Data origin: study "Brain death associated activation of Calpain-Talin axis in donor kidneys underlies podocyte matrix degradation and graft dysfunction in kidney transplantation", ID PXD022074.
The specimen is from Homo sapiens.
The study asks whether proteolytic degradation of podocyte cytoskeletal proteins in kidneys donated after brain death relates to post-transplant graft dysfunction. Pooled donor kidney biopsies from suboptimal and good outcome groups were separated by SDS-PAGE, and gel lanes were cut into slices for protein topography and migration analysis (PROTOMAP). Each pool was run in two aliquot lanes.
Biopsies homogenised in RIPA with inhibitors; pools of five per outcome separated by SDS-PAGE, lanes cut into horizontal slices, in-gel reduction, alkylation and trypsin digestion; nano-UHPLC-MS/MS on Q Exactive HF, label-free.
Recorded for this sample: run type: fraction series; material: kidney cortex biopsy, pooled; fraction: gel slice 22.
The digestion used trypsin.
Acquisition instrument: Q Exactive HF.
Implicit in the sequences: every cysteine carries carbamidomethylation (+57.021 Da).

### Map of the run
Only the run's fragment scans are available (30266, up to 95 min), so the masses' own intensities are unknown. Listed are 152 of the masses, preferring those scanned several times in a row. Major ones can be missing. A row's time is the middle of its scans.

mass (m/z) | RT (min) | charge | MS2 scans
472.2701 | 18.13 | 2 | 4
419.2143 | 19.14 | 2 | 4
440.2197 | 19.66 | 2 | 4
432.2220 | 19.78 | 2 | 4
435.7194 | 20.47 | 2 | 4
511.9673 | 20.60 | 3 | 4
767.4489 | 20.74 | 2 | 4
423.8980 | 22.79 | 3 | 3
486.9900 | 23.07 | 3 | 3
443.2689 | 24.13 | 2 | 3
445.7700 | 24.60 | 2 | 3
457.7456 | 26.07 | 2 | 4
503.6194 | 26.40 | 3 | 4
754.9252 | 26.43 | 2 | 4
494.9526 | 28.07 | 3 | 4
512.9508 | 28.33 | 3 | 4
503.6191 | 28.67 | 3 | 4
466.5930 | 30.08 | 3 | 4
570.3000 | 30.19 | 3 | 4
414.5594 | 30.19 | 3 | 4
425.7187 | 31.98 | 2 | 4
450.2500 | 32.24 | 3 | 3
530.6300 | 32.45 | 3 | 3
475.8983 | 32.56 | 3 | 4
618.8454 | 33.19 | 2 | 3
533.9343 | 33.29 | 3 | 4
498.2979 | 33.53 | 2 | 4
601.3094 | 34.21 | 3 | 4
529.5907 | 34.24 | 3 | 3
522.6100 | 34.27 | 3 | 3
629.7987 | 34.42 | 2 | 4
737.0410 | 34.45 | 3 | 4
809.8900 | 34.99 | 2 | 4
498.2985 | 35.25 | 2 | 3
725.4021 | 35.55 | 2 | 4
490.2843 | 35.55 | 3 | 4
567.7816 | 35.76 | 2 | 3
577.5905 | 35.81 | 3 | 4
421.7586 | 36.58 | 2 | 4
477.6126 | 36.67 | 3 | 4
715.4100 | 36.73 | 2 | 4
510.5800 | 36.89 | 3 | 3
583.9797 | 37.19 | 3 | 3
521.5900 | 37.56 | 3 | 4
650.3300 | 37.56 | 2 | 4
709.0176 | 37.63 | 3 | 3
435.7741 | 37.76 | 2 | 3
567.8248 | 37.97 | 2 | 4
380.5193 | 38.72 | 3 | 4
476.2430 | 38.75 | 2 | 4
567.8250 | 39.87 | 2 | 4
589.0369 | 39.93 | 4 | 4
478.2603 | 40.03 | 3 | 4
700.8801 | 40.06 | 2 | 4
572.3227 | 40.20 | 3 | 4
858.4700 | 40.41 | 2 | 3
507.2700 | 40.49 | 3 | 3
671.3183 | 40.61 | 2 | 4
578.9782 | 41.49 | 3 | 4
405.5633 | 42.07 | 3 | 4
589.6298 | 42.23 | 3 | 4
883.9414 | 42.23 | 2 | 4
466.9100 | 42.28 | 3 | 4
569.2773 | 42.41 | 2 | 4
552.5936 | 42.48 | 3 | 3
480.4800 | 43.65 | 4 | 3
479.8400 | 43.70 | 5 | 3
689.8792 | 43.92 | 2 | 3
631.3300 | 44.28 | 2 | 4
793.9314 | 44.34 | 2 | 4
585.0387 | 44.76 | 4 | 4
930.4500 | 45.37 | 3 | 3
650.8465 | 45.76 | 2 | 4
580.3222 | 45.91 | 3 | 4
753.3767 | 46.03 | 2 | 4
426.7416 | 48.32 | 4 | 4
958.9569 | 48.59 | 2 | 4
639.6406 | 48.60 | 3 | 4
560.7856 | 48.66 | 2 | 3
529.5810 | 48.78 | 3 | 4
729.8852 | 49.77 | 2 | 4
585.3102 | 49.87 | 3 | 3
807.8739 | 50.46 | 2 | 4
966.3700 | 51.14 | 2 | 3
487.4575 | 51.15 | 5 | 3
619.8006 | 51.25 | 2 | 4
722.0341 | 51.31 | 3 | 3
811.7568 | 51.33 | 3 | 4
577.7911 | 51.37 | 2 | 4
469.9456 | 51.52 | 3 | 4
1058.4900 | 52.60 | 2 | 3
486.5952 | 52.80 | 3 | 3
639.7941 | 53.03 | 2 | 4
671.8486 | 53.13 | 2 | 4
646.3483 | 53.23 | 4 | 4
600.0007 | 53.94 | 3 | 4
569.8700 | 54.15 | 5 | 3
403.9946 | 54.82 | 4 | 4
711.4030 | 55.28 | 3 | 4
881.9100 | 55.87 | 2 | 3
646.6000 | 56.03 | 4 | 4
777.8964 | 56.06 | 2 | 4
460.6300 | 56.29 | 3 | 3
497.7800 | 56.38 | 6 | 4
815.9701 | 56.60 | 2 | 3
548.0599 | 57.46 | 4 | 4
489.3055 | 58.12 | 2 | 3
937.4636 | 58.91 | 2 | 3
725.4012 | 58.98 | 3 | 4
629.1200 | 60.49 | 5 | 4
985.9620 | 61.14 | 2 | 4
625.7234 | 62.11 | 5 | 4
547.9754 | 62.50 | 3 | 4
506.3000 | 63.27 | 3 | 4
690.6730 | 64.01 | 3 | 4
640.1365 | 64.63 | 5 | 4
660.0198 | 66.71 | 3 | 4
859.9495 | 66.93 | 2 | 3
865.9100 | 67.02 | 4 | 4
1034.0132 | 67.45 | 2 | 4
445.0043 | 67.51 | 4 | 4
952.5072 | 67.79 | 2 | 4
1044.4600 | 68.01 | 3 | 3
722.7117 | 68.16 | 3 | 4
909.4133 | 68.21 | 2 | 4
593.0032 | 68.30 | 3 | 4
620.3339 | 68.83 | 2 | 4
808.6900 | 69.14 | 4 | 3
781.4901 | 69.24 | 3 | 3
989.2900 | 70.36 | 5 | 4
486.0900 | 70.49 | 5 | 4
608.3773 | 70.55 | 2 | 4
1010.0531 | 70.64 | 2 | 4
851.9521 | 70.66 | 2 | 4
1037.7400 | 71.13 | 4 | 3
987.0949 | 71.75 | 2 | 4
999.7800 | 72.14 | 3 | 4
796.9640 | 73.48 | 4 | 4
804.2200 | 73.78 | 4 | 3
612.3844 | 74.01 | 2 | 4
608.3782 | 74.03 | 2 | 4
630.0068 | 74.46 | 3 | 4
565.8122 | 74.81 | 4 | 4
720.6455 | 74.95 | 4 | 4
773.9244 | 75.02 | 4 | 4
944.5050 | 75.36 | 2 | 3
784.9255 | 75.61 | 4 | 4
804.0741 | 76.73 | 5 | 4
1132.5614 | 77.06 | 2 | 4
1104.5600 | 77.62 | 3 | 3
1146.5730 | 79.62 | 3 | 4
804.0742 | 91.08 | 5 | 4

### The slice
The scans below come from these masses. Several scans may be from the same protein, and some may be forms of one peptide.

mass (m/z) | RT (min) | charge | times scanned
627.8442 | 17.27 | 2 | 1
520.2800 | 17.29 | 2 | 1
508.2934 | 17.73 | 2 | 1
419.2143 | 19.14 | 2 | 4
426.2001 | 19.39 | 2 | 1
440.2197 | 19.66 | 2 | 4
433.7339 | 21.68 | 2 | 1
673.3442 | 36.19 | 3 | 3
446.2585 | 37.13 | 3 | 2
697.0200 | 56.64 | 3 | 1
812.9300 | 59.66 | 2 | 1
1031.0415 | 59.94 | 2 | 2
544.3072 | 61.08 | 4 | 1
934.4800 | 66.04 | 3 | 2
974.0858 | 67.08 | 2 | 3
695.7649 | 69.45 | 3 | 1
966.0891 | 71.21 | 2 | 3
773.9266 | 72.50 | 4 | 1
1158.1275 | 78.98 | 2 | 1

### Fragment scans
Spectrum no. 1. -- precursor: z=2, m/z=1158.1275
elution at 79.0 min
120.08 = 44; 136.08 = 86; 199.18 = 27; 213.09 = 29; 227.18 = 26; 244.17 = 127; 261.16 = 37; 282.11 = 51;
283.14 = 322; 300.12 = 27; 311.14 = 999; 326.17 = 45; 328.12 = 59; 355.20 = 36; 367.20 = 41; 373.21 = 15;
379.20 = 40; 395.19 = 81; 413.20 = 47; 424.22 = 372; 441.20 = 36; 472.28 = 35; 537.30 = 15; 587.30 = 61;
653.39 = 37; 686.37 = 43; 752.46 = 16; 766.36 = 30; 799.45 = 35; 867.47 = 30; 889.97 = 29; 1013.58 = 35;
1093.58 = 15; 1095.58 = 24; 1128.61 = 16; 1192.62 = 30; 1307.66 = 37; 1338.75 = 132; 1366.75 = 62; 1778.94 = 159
Hits:
  YFILPDS[Formyl]LPLDTLLVDVEPK (85%)
  something unlisted (15%)
What each peak is:
* 120.08 = Imm-F
* 136.08 = Imm-Y
* 199.18 = int IL-CO
* 213.09 = int PD
* 227.18 = int IL
* 244.17 = y2
* 261.16 = int FI
* 283.14 = a2
* 311.14 = b2
* 326.17 = int LPD
* 328.12 = int PDS[Formyl]
* 355.20 = y3-H2O
* 373.21 = y3
* 424.22 = b3
* 441.20 = int LPDS[Formyl]
* 472.28 = y4
* 537.30 = b4
* 587.30 = y5
* 653.39 = int PLDTLL
* 686.37 = y6
* 799.45 = y7
* 889.97 = y16 2+
* 1013.58 = y9
* 1128.61 = y10
* 1338.75 = y12
* 1778.94 = y16

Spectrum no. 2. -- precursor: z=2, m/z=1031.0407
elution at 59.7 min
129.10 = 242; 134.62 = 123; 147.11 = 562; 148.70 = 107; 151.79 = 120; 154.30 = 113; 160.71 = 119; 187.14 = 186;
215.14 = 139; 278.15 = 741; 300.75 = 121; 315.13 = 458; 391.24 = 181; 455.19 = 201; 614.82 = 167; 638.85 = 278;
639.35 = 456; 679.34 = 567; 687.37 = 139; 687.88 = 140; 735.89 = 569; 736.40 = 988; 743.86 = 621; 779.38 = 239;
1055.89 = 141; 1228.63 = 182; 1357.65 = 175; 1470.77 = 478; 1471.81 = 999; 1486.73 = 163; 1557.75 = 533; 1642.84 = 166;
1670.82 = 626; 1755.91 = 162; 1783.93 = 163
Hits:
  TLQMLRENLEEEAIIMK (99%)
What each peak is:
* 129.10 = y1-H2O
* 147.11 = y1
* 187.14 = a2
* 215.14 = b2
* 278.15 = y2
* 391.24 = y3
* 614.82 = b10 2+
* 679.34 = b11 2+
* 687.37 = y6-NH3
* 743.86 = b12 2+
* 779.38 = b13 2+
* 1228.63 = b10
* 1486.73 = b12
* 1557.75 = b13
* 1642.84 = a14
* 1670.82 = b14
* 1783.93 = b15

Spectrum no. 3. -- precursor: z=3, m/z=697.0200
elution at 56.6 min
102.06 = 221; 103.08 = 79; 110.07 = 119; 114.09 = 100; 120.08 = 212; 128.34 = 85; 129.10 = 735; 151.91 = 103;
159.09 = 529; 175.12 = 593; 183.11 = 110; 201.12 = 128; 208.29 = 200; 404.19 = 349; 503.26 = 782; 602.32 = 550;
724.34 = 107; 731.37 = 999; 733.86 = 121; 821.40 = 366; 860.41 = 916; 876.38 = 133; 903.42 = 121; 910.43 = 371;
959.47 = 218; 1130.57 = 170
Hits:
  LKWMQSELNVEEVVNDR (90%)
What each peak is:
* 102.06 = Imm-E
* 159.09 = Imm-W
* 175.12 = y1
* 404.19 = y3
* 503.26 = y4
* 602.32 = y5
* 731.37 = y6
* 860.41 = y7
* 959.47 = y8
* 1130.57 = b9

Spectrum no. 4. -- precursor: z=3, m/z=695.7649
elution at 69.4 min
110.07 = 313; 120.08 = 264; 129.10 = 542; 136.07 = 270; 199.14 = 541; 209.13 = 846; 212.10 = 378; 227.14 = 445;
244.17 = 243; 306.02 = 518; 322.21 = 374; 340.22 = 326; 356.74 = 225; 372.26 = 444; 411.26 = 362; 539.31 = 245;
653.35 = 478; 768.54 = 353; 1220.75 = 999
Hits:
  [Delta:H(2)C(2)]-VTIAQGGVLPNIQAVLLPKK (40%)
  something unlisted (60%)
What each peak is:
* 129.10 = y1-H2O
* 199.14 = a2
* 209.13 = b2-H2O
* 212.10 = int PN
* 227.14 = b2
* 322.21 = b3-H2O
* 340.22 = b3
* 372.26 = y3
* 411.26 = b4
* 539.31 = b5
* 653.35 = b7
* 768.54 = y7
* 1220.75 = y11

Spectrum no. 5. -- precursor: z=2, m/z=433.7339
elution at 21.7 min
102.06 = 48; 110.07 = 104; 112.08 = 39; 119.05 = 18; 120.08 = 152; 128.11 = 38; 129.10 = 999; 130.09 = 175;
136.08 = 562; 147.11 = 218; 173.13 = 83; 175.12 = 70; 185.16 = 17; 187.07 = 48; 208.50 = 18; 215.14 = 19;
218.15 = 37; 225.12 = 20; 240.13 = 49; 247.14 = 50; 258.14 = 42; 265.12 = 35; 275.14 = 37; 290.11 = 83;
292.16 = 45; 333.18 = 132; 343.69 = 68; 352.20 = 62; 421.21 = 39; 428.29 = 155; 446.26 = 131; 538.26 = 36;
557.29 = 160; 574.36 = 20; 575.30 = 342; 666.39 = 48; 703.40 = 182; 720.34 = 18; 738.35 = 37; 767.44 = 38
Hits:
  YKELGEK (80%)
  something unlisted (20%)
What each peak is:
* 102.06 = Imm-E
* 129.10 = y1-H2O
* 130.09 = y1-NH3
* 136.08 = Imm-Y
* 147.11 = y1
* 187.07 = int GE
* 258.14 = y2-H2O
* 275.14 = b2-NH3
* 292.16 = b2
* 333.18 = y3
* 343.69 = y6-NH3 2+
* 352.20 = y6 2+
* 421.21 = b3
* 446.26 = y4
* 557.29 = y5-H2O
* 575.30 = y5
* 703.40 = y6
* 720.34 = b6

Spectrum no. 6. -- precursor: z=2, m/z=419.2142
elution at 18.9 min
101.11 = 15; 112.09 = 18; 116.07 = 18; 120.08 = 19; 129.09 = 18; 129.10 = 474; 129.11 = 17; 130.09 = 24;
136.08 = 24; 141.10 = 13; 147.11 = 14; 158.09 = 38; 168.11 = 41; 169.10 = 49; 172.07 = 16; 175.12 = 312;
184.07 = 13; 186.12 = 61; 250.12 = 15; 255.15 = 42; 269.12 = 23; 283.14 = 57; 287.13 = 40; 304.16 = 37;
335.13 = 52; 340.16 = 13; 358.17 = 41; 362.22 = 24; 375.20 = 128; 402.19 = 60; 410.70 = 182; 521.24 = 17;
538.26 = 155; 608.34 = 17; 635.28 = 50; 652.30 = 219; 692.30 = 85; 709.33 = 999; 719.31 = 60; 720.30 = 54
Hits:
  KGNYAER (99%)
What each peak is:
* 101.11 = a1
* 112.09 = Imm-R-NH3
* 129.11 = Imm-R
* 136.08 = Imm-Y
* 158.09 = y1-NH3
* 168.11 = b2-H2O
* 169.10 = b2-NH3
* 172.07 = int GN
* 175.12 = y1
* 186.12 = b2
* 283.14 = b3-NH3
* 287.13 = y2-NH3
* 304.16 = y2
* 335.13 = int GNY
* 358.17 = y3-NH3
* 375.20 = y3
* 410.70 = p-NH3 2+
* 521.24 = y4-NH3
* 538.26 = y4
* 635.28 = y5-NH3
* 652.30 = y5
* 692.30 = y6-NH3
* 709.33 = y6

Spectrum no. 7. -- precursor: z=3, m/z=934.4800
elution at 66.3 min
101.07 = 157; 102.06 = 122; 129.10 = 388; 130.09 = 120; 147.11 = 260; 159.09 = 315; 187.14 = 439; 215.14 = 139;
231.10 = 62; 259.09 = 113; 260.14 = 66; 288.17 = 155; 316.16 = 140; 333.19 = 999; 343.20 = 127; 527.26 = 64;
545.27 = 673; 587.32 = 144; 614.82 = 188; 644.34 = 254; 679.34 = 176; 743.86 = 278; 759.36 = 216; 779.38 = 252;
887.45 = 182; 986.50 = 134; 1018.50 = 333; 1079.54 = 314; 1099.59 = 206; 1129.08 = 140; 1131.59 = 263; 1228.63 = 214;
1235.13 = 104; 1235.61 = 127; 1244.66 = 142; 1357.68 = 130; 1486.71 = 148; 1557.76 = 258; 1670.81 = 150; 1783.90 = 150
Relative to scan 2, the neutral mass is about 740.35 Da heavier. Recurring here: scan 2's b11 2+, b12, b12 2+, b13, b13 2+, b14, b15 and y1. Shifted by that mass: that scan's y2 to 1018.50 (y8 here), y3 to 1131.59 (y9 here).
Hits:
  TLQMLRENLEEEAIIMKDVPDWK (99%)
What each peak is:
* 101.07 = Imm-Q
* 102.06 = Imm-E
* 129.10 = y1-H2O
* 130.09 = y1-NH3
* 147.11 = y1
* 159.09 = Imm-W
* 187.14 = a2
* 215.14 = b2
* 231.10 = int EE-CO
* 259.09 = int EE
* 260.14 = int MK
* 316.16 = y2-NH3
* 333.19 = y2
* 343.20 = b3
* 527.26 = y4-H2O
* 545.27 = y4
* 587.32 = b5
* 614.82 = b10 2+
* 644.34 = y5
* 679.34 = b11 2+
* 743.86 = b12 2+
* 759.36 = y6
* 779.38 = b13 2+
* 887.45 = y7
* 986.50 = b8
* 1018.50 = y8
* 1079.54 = b18 2+
* 1099.59 = b9
* 1129.08 = b19 2+
* 1131.59 = y9
* 1228.63 = b10
* 1235.13 = b21 2+
* 1244.66 = y10
* 1357.68 = b11
* 1486.71 = b12
* 1557.76 = b13
* 1670.81 = b14
* 1783.90 = b15

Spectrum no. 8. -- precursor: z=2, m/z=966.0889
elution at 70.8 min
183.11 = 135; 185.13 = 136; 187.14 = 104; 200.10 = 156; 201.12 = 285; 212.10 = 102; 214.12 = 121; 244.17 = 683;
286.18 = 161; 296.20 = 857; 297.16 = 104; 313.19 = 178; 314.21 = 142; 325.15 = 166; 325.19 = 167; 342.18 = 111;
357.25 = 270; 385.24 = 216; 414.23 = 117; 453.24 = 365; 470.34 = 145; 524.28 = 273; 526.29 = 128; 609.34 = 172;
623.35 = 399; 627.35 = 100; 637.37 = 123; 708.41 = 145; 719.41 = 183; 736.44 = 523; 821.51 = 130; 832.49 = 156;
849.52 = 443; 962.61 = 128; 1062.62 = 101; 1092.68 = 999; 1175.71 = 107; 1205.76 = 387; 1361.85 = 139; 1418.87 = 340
Hits:
  VTIAQGGVLPNIQAVLLPK (99%)
What each peak is:
* 183.11 = b2-H2O
* 185.13 = int IA
* 200.10 = int AQ
* 201.12 = b2
* 212.10 = int PN
* 214.12 = int GGV
* 244.17 = y2
* 286.18 = int TIA
* 296.20 = b3-H2O
* 313.19 = int IAQ
* 314.21 = b3
* 325.19 = int LPN
* 342.18 = int QGGV
* 357.25 = y3
* 385.24 = b4
* 414.23 = int TIAQ
* 453.24 = int PNIQ
* 470.34 = y4
* 524.28 = int PNIQA
* 609.34 = b7-H2O
* 623.35 = int PNIQAV
* 627.35 = b7
* 708.41 = b8-H2O
* 1092.68 = y10
* 1205.76 = y11
* 1361.85 = y13
* 1418.87 = y14

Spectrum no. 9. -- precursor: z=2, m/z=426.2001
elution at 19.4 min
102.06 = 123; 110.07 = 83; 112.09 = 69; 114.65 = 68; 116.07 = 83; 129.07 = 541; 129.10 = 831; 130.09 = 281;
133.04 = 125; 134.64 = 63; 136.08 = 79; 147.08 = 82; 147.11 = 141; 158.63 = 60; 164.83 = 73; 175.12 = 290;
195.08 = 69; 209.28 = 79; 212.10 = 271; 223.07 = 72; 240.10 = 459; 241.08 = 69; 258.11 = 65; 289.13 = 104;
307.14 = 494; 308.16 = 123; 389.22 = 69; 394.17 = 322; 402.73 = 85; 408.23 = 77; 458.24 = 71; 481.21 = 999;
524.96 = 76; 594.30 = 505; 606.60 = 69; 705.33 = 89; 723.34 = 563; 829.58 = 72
Hits:
  EQLSSCK (98%)
What each peak is:
* 102.06 = a1
* 129.10 = y1-H2O
* 130.09 = y1-NH3
* 133.04 = Imm-C(cam)
* 147.11 = y1
* 240.10 = b2-H2O
* 241.08 = b2-NH3
* 258.11 = b2
* 289.13 = y2-H2O
* 307.14 = y2
* 394.17 = y3
* 481.21 = y4
* 594.30 = y5
* 705.33 = y6-NH3

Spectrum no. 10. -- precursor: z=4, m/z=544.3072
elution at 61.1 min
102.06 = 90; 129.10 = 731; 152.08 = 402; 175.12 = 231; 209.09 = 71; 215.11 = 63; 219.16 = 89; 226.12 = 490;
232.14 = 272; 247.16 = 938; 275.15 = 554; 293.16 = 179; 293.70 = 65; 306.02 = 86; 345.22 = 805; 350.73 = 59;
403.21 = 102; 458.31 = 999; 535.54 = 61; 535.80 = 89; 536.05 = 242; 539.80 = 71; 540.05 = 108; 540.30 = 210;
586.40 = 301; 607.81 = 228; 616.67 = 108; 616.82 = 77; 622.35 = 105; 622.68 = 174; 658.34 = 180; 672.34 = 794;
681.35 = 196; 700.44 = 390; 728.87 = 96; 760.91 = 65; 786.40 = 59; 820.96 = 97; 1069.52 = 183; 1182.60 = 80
Hits:
  [Acetyl]-HLQLAIRNDEELNKLLGR (85%)
  something unlisted (15%)
What each peak is:
* 102.06 = Imm-E
* 152.08 = a1
* 175.12 = y1
* 215.11 = y2-NH3
* 232.14 = y2
* 275.15 = b2-H2O
* 293.16 = b2
* 293.70 = y5 2+
* 345.22 = y3
* 350.73 = y6 2+
* 403.21 = b3-H2O
* 458.31 = y4
* 539.80 = p-H2O 4+
* 540.05 = p-NH3 4+
* 540.30 = p-NH3 4+ isotope
* 586.40 = y5
* 607.81 = b10-H2O 2+
* 616.82 = b10 2+
* 672.34 = b11-H2O 2+
* 681.35 = b11 2+
* 700.44 = y6
* 728.87 = b12-H2O 2+
* 786.40 = b13-NH3 2+
* 820.96 = y14 2+

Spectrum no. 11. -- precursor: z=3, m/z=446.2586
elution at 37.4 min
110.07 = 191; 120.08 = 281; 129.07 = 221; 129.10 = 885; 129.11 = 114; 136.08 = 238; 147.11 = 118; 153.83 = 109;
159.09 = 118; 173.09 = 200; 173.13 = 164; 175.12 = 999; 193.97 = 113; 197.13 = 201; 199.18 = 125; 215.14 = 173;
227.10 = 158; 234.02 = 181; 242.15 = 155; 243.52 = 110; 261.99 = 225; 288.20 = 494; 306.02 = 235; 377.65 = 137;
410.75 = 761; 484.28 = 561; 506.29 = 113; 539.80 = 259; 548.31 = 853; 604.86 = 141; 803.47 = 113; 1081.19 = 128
Hits:
  AGLQFPVGRVHR (90%)
What each peak is:
* 110.07 = Imm-H
* 120.08 = Imm-F
* 129.07 = b2
* 175.12 = y1
* 197.13 = int PV
* 242.15 = b3
* 410.75 = y7 2+
* 484.28 = y8 2+
* 539.80 = y9-NH3 2+
* 548.31 = y9 2+
* 604.86 = y10 2+
* 803.47 = y7-NH3

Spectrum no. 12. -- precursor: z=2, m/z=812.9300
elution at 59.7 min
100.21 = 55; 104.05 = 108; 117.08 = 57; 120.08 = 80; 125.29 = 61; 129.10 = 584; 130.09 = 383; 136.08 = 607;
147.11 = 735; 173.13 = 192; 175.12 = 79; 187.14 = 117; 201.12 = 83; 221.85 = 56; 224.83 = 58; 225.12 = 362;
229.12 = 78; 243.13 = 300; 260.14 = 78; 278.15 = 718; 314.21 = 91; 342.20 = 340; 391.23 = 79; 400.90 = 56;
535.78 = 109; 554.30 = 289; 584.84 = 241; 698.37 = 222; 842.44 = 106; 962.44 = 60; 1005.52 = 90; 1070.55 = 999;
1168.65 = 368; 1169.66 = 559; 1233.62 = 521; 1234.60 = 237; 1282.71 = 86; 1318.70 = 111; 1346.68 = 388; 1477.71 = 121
Hits: unassigned

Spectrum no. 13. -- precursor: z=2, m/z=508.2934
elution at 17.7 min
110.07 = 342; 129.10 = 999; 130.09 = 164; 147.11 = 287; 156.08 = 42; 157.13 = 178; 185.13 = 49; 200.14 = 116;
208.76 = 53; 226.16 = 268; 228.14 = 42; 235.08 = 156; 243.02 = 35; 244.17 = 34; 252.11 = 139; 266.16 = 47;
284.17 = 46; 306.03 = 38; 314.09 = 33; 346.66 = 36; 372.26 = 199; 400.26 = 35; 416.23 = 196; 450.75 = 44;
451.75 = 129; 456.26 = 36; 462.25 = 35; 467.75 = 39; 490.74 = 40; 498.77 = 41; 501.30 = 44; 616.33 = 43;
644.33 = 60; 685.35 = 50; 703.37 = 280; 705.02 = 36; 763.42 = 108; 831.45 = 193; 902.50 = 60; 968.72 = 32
Hits:
  LAKSDEPKK (99%)
What each peak is:
* 129.10 = y1-H2O
* 130.09 = y1-NH3
* 147.11 = y1
* 157.13 = a2
* 185.13 = b2
* 200.14 = int AK
* 226.16 = int PK
* 372.26 = y3
* 400.26 = b4
* 416.23 = y7 2+
* 451.75 = y8 2+
* 501.30 = y4
* 616.33 = y5
* 644.33 = b6
* 685.35 = y6-H2O
* 703.37 = y6
* 831.45 = y7
* 902.50 = y8

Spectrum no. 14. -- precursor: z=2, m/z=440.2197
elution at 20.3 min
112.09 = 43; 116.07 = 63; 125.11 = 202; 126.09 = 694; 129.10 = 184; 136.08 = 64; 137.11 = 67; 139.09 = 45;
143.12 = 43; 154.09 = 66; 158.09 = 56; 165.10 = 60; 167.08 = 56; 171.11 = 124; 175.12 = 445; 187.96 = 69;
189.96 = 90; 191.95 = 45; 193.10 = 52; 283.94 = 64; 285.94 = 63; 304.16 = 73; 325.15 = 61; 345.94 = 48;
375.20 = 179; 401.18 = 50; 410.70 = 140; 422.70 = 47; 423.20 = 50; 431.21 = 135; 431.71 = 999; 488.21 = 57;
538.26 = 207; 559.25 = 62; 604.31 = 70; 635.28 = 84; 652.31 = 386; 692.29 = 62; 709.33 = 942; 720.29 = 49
Against scan 6, this peptide measures about 42.01 Da heavier. Recurring here: scan 6's y1, y2, y3, y4, y5 and y6.
Hits:
  [Acetyl]-KGNYAER (90%)
What each peak is:
* 112.09 = Imm-R-NH3
* 136.08 = Imm-Y
* 143.12 = a1
* 158.09 = y1-NH3
* 171.11 = b1
* 175.12 = y1
* 304.16 = y2
* 325.15 = b3-NH3
* 375.20 = y3
* 431.21 = p-H2O 2+
* 431.71 = p-NH3 2+
* 488.21 = b4-NH3
* 538.26 = y4
* 559.25 = b5-NH3
* 635.28 = y5-NH3
* 652.31 = y5
* 692.29 = y6-NH3
* 709.33 = y6

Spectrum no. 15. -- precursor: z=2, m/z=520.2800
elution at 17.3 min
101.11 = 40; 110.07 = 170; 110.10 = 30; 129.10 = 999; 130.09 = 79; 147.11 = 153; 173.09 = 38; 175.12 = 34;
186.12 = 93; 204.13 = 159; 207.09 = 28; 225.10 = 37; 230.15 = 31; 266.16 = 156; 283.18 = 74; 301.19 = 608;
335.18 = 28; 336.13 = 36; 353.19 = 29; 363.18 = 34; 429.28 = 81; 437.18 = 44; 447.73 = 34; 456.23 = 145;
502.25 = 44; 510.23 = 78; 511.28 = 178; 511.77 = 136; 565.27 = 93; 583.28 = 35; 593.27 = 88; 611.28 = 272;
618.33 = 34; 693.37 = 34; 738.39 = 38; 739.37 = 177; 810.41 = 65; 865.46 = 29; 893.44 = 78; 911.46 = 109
Hits:
  KTES[Formyl]HKPGK (85%)
  something unlisted (15%)
What each peak is:
* 101.11 = a1
* 110.07 = Imm-H
* 129.10 = y1-H2O
* 130.09 = y1-NH3
* 147.11 = y1
* 186.12 = y2-H2O
* 204.13 = y2
* 230.15 = b2
* 266.16 = int HK
* 283.18 = y3-H2O
* 301.19 = y3
* 429.28 = y4
* 456.23 = y8 2+
* 510.23 = int ES[Formyl]HK
* 511.28 = p-H2O 2+
* 511.77 = p-NH3 2+
* 593.27 = b5-H2O
* 611.28 = b5
* 739.37 = b6
* 810.41 = y7
* 893.44 = b8
* 911.46 = y8

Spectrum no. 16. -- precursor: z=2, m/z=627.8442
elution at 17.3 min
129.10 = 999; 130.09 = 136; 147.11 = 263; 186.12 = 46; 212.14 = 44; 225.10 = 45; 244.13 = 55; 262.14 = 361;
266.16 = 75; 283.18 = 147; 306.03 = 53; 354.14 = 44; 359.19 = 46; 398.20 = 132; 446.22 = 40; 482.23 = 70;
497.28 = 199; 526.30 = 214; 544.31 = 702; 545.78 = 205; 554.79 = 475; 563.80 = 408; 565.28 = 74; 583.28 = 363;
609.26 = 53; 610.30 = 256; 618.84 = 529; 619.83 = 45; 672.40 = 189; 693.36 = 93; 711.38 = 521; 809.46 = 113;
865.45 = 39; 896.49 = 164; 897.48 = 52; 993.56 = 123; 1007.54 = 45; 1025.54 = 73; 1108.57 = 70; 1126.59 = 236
Against scan 15, this peptide measures about 215.13 Da heavier. Shared peaks include scan 15's y1. Shifted by that mass, divided by the ion's charge: scan 15's b8 to 1108.57 (b10 here), y7 to 1025.54 (y9 here), y8 to 1126.59 (y10 here), y8 2+ to 563.80 (y10 2+ here).
Hits:
  KTESHKPGKN[Deamidated]K (99%)
What each peak is:
* 129.10 = y1-H2O
* 130.09 = y1-NH3
* 147.11 = y1
* 186.12 = int GK
* 212.14 = b2-H2O
* 225.10 = int SH
* 244.13 = y2-H2O
* 262.14 = y2
* 266.16 = int HK
* 283.18 = int KPG
* 354.14 = int ESH
* 359.19 = b3
* 398.20 = int PGKN[Deamidated]
* 446.22 = b4
* 482.23 = int ESHK
* 497.28 = b9 2+
* 544.31 = y5
* 545.78 = b10-H2O 2+
* 554.79 = b10 2+
* 563.80 = y10 2+
* 565.28 = b5-H2O
* 583.28 = b5
* 618.84 = p-H2O 2+
* 672.40 = y6
* 693.36 = b6-H2O
* 711.38 = b6
* 809.46 = y7
* 865.45 = b8
* 896.49 = y8
* 993.56 = b9
* 1025.54 = y9
* 1108.57 = b10
* 1126.59 = y10

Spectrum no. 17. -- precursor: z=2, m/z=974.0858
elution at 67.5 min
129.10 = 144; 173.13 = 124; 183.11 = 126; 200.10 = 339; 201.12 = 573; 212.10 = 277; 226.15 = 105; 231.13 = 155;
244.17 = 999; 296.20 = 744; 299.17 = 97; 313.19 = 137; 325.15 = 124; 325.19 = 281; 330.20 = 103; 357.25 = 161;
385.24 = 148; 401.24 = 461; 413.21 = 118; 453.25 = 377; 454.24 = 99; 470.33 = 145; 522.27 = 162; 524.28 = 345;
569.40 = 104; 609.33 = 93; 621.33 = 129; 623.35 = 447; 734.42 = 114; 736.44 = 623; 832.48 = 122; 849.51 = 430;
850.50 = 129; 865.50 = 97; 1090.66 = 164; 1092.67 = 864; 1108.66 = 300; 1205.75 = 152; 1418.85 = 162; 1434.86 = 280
Hits: none found

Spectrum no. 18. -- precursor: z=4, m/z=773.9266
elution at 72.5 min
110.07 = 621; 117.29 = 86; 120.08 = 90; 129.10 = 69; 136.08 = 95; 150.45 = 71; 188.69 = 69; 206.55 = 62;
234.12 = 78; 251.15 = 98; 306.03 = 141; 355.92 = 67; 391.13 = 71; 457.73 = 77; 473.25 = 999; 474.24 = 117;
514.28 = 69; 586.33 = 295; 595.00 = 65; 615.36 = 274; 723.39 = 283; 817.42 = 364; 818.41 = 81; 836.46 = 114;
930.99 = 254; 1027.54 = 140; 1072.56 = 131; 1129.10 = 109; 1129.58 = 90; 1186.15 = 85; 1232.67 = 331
Hits:
  GRTLEPYPLVIAGEHNIPWLLHLPGSGR (90%)
What each peak is:
* 110.07 = Imm-H
* 136.08 = Imm-Y
* 457.73 = b8 2+
* 473.25 = y5
* 514.28 = b9 2+
* 586.33 = y6
* 723.39 = y7
* 817.42 = b7
* 836.46 = b22 3+
* 930.99 = b17 2+
* 1027.54 = b9
* 1072.56 = b19 2+
* 1129.10 = b20 2+
* 1232.67 = y11

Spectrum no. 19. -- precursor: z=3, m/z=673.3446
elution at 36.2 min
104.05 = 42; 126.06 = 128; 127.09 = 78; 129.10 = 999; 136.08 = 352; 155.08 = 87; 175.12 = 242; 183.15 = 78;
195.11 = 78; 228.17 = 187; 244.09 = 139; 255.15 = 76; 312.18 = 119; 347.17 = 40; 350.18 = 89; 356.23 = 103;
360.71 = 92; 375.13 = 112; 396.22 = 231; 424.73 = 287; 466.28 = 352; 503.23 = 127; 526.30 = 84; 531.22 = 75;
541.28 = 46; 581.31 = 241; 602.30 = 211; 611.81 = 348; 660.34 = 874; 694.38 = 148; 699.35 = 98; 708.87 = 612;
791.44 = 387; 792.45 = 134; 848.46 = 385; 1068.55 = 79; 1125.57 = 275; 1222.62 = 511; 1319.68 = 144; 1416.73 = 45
Hits:
  VKQDMPPPGGYGPIDYKR (98%)
What each peak is:
* 104.05 = Imm-M
* 127.09 = int PG-CO
* 136.08 = Imm-Y
* 155.08 = int PG
* 175.12 = y1
* 195.11 = int PP
* 228.17 = b2
* 244.09 = int QD
* 350.18 = b6 2+
* 356.23 = b3
* 375.13 = int QDM
* 396.22 = y6 2+
* 424.73 = y7 2+
* 466.28 = y3
* 503.23 = int KQDM
* 581.31 = y4
* 602.30 = b5
* 611.81 = y11 2+
* 660.34 = y12 2+
* 694.38 = y5
* 699.35 = b6
* 708.87 = y13 2+
* 791.44 = y6
* 848.46 = y7
* 1068.55 = y9
* 1125.57 = y10
* 1222.62 = y11
* 1319.68 = y12
* 1416.73 = y13

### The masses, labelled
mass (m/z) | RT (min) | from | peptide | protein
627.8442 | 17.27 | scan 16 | KTESHKPGKN[Deamidated]K | H2AC21
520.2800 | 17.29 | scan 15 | KTES[Formyl]HKPGK | H2AC21
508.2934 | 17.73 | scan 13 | LAKSDEPKK | H1-0
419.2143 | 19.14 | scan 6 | KGNYAER | H2AC21 (or a close relative)
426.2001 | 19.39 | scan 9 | EQLSSCK | C11orf96
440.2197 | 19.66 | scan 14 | [Acetyl]-KGNYAER | H2AC21 (or a close relative)
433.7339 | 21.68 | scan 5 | YKELGEK (uncertain) | -
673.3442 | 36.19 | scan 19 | VKQDMPPPGGYGPIDYKR | NDUFA13
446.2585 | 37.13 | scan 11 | AGLQFPVGRVHR | H2AC21 (or a close relative)
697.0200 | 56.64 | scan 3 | LKWMQSELNVEEVVNDR | MIX23
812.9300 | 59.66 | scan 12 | not assigned | -
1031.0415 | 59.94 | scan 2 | TLQMLRENLEEEAIIMK | NDUFA13
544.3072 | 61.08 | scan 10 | [Acetyl]-HLQLAIRNDEELNKLLGR | H2AC4 (or a close relative)
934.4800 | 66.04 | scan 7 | TLQMLRENLEEEAIIMKDVPDWK | NDUFA13
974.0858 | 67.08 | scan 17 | not assigned | -
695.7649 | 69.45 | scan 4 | [Delta:H(2)C(2)]-VTIAQGGVLPNIQAVLLPKK (only a guess) | H2AC21 (or a close relative), if the peptide is right
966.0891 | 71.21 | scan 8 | VTIAQGGVLPNIQAVLLPK | H2AC21 (or a close relative)
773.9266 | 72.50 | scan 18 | GRTLEPYPLVIAGEHNIPWLLHLPGSGR | GGACT
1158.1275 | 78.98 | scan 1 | YFILPDS[Formyl]LPLDTLLVDVEPK | SNRPD1

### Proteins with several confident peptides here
- Scans 2, 7 and 19: 3 peptides of NADH dehydrogenase [ubiquinone] 1 alpha subcomplex subunit 13 (NDUFA13, Q9P0J0). These scans cover residues 6-23 and 83-105 of its 144 residues.
- Scans 6, 8, 11, 14, 15 and 16: 5 peptides of Histone H2A type 2-B (H2AC21, Q8IUE6). These scans cover residues 22-33, 37-43 and 101-130 of its 130 residues. 3 of the peptides could also come from a close relative. Scan 4 may belong here too.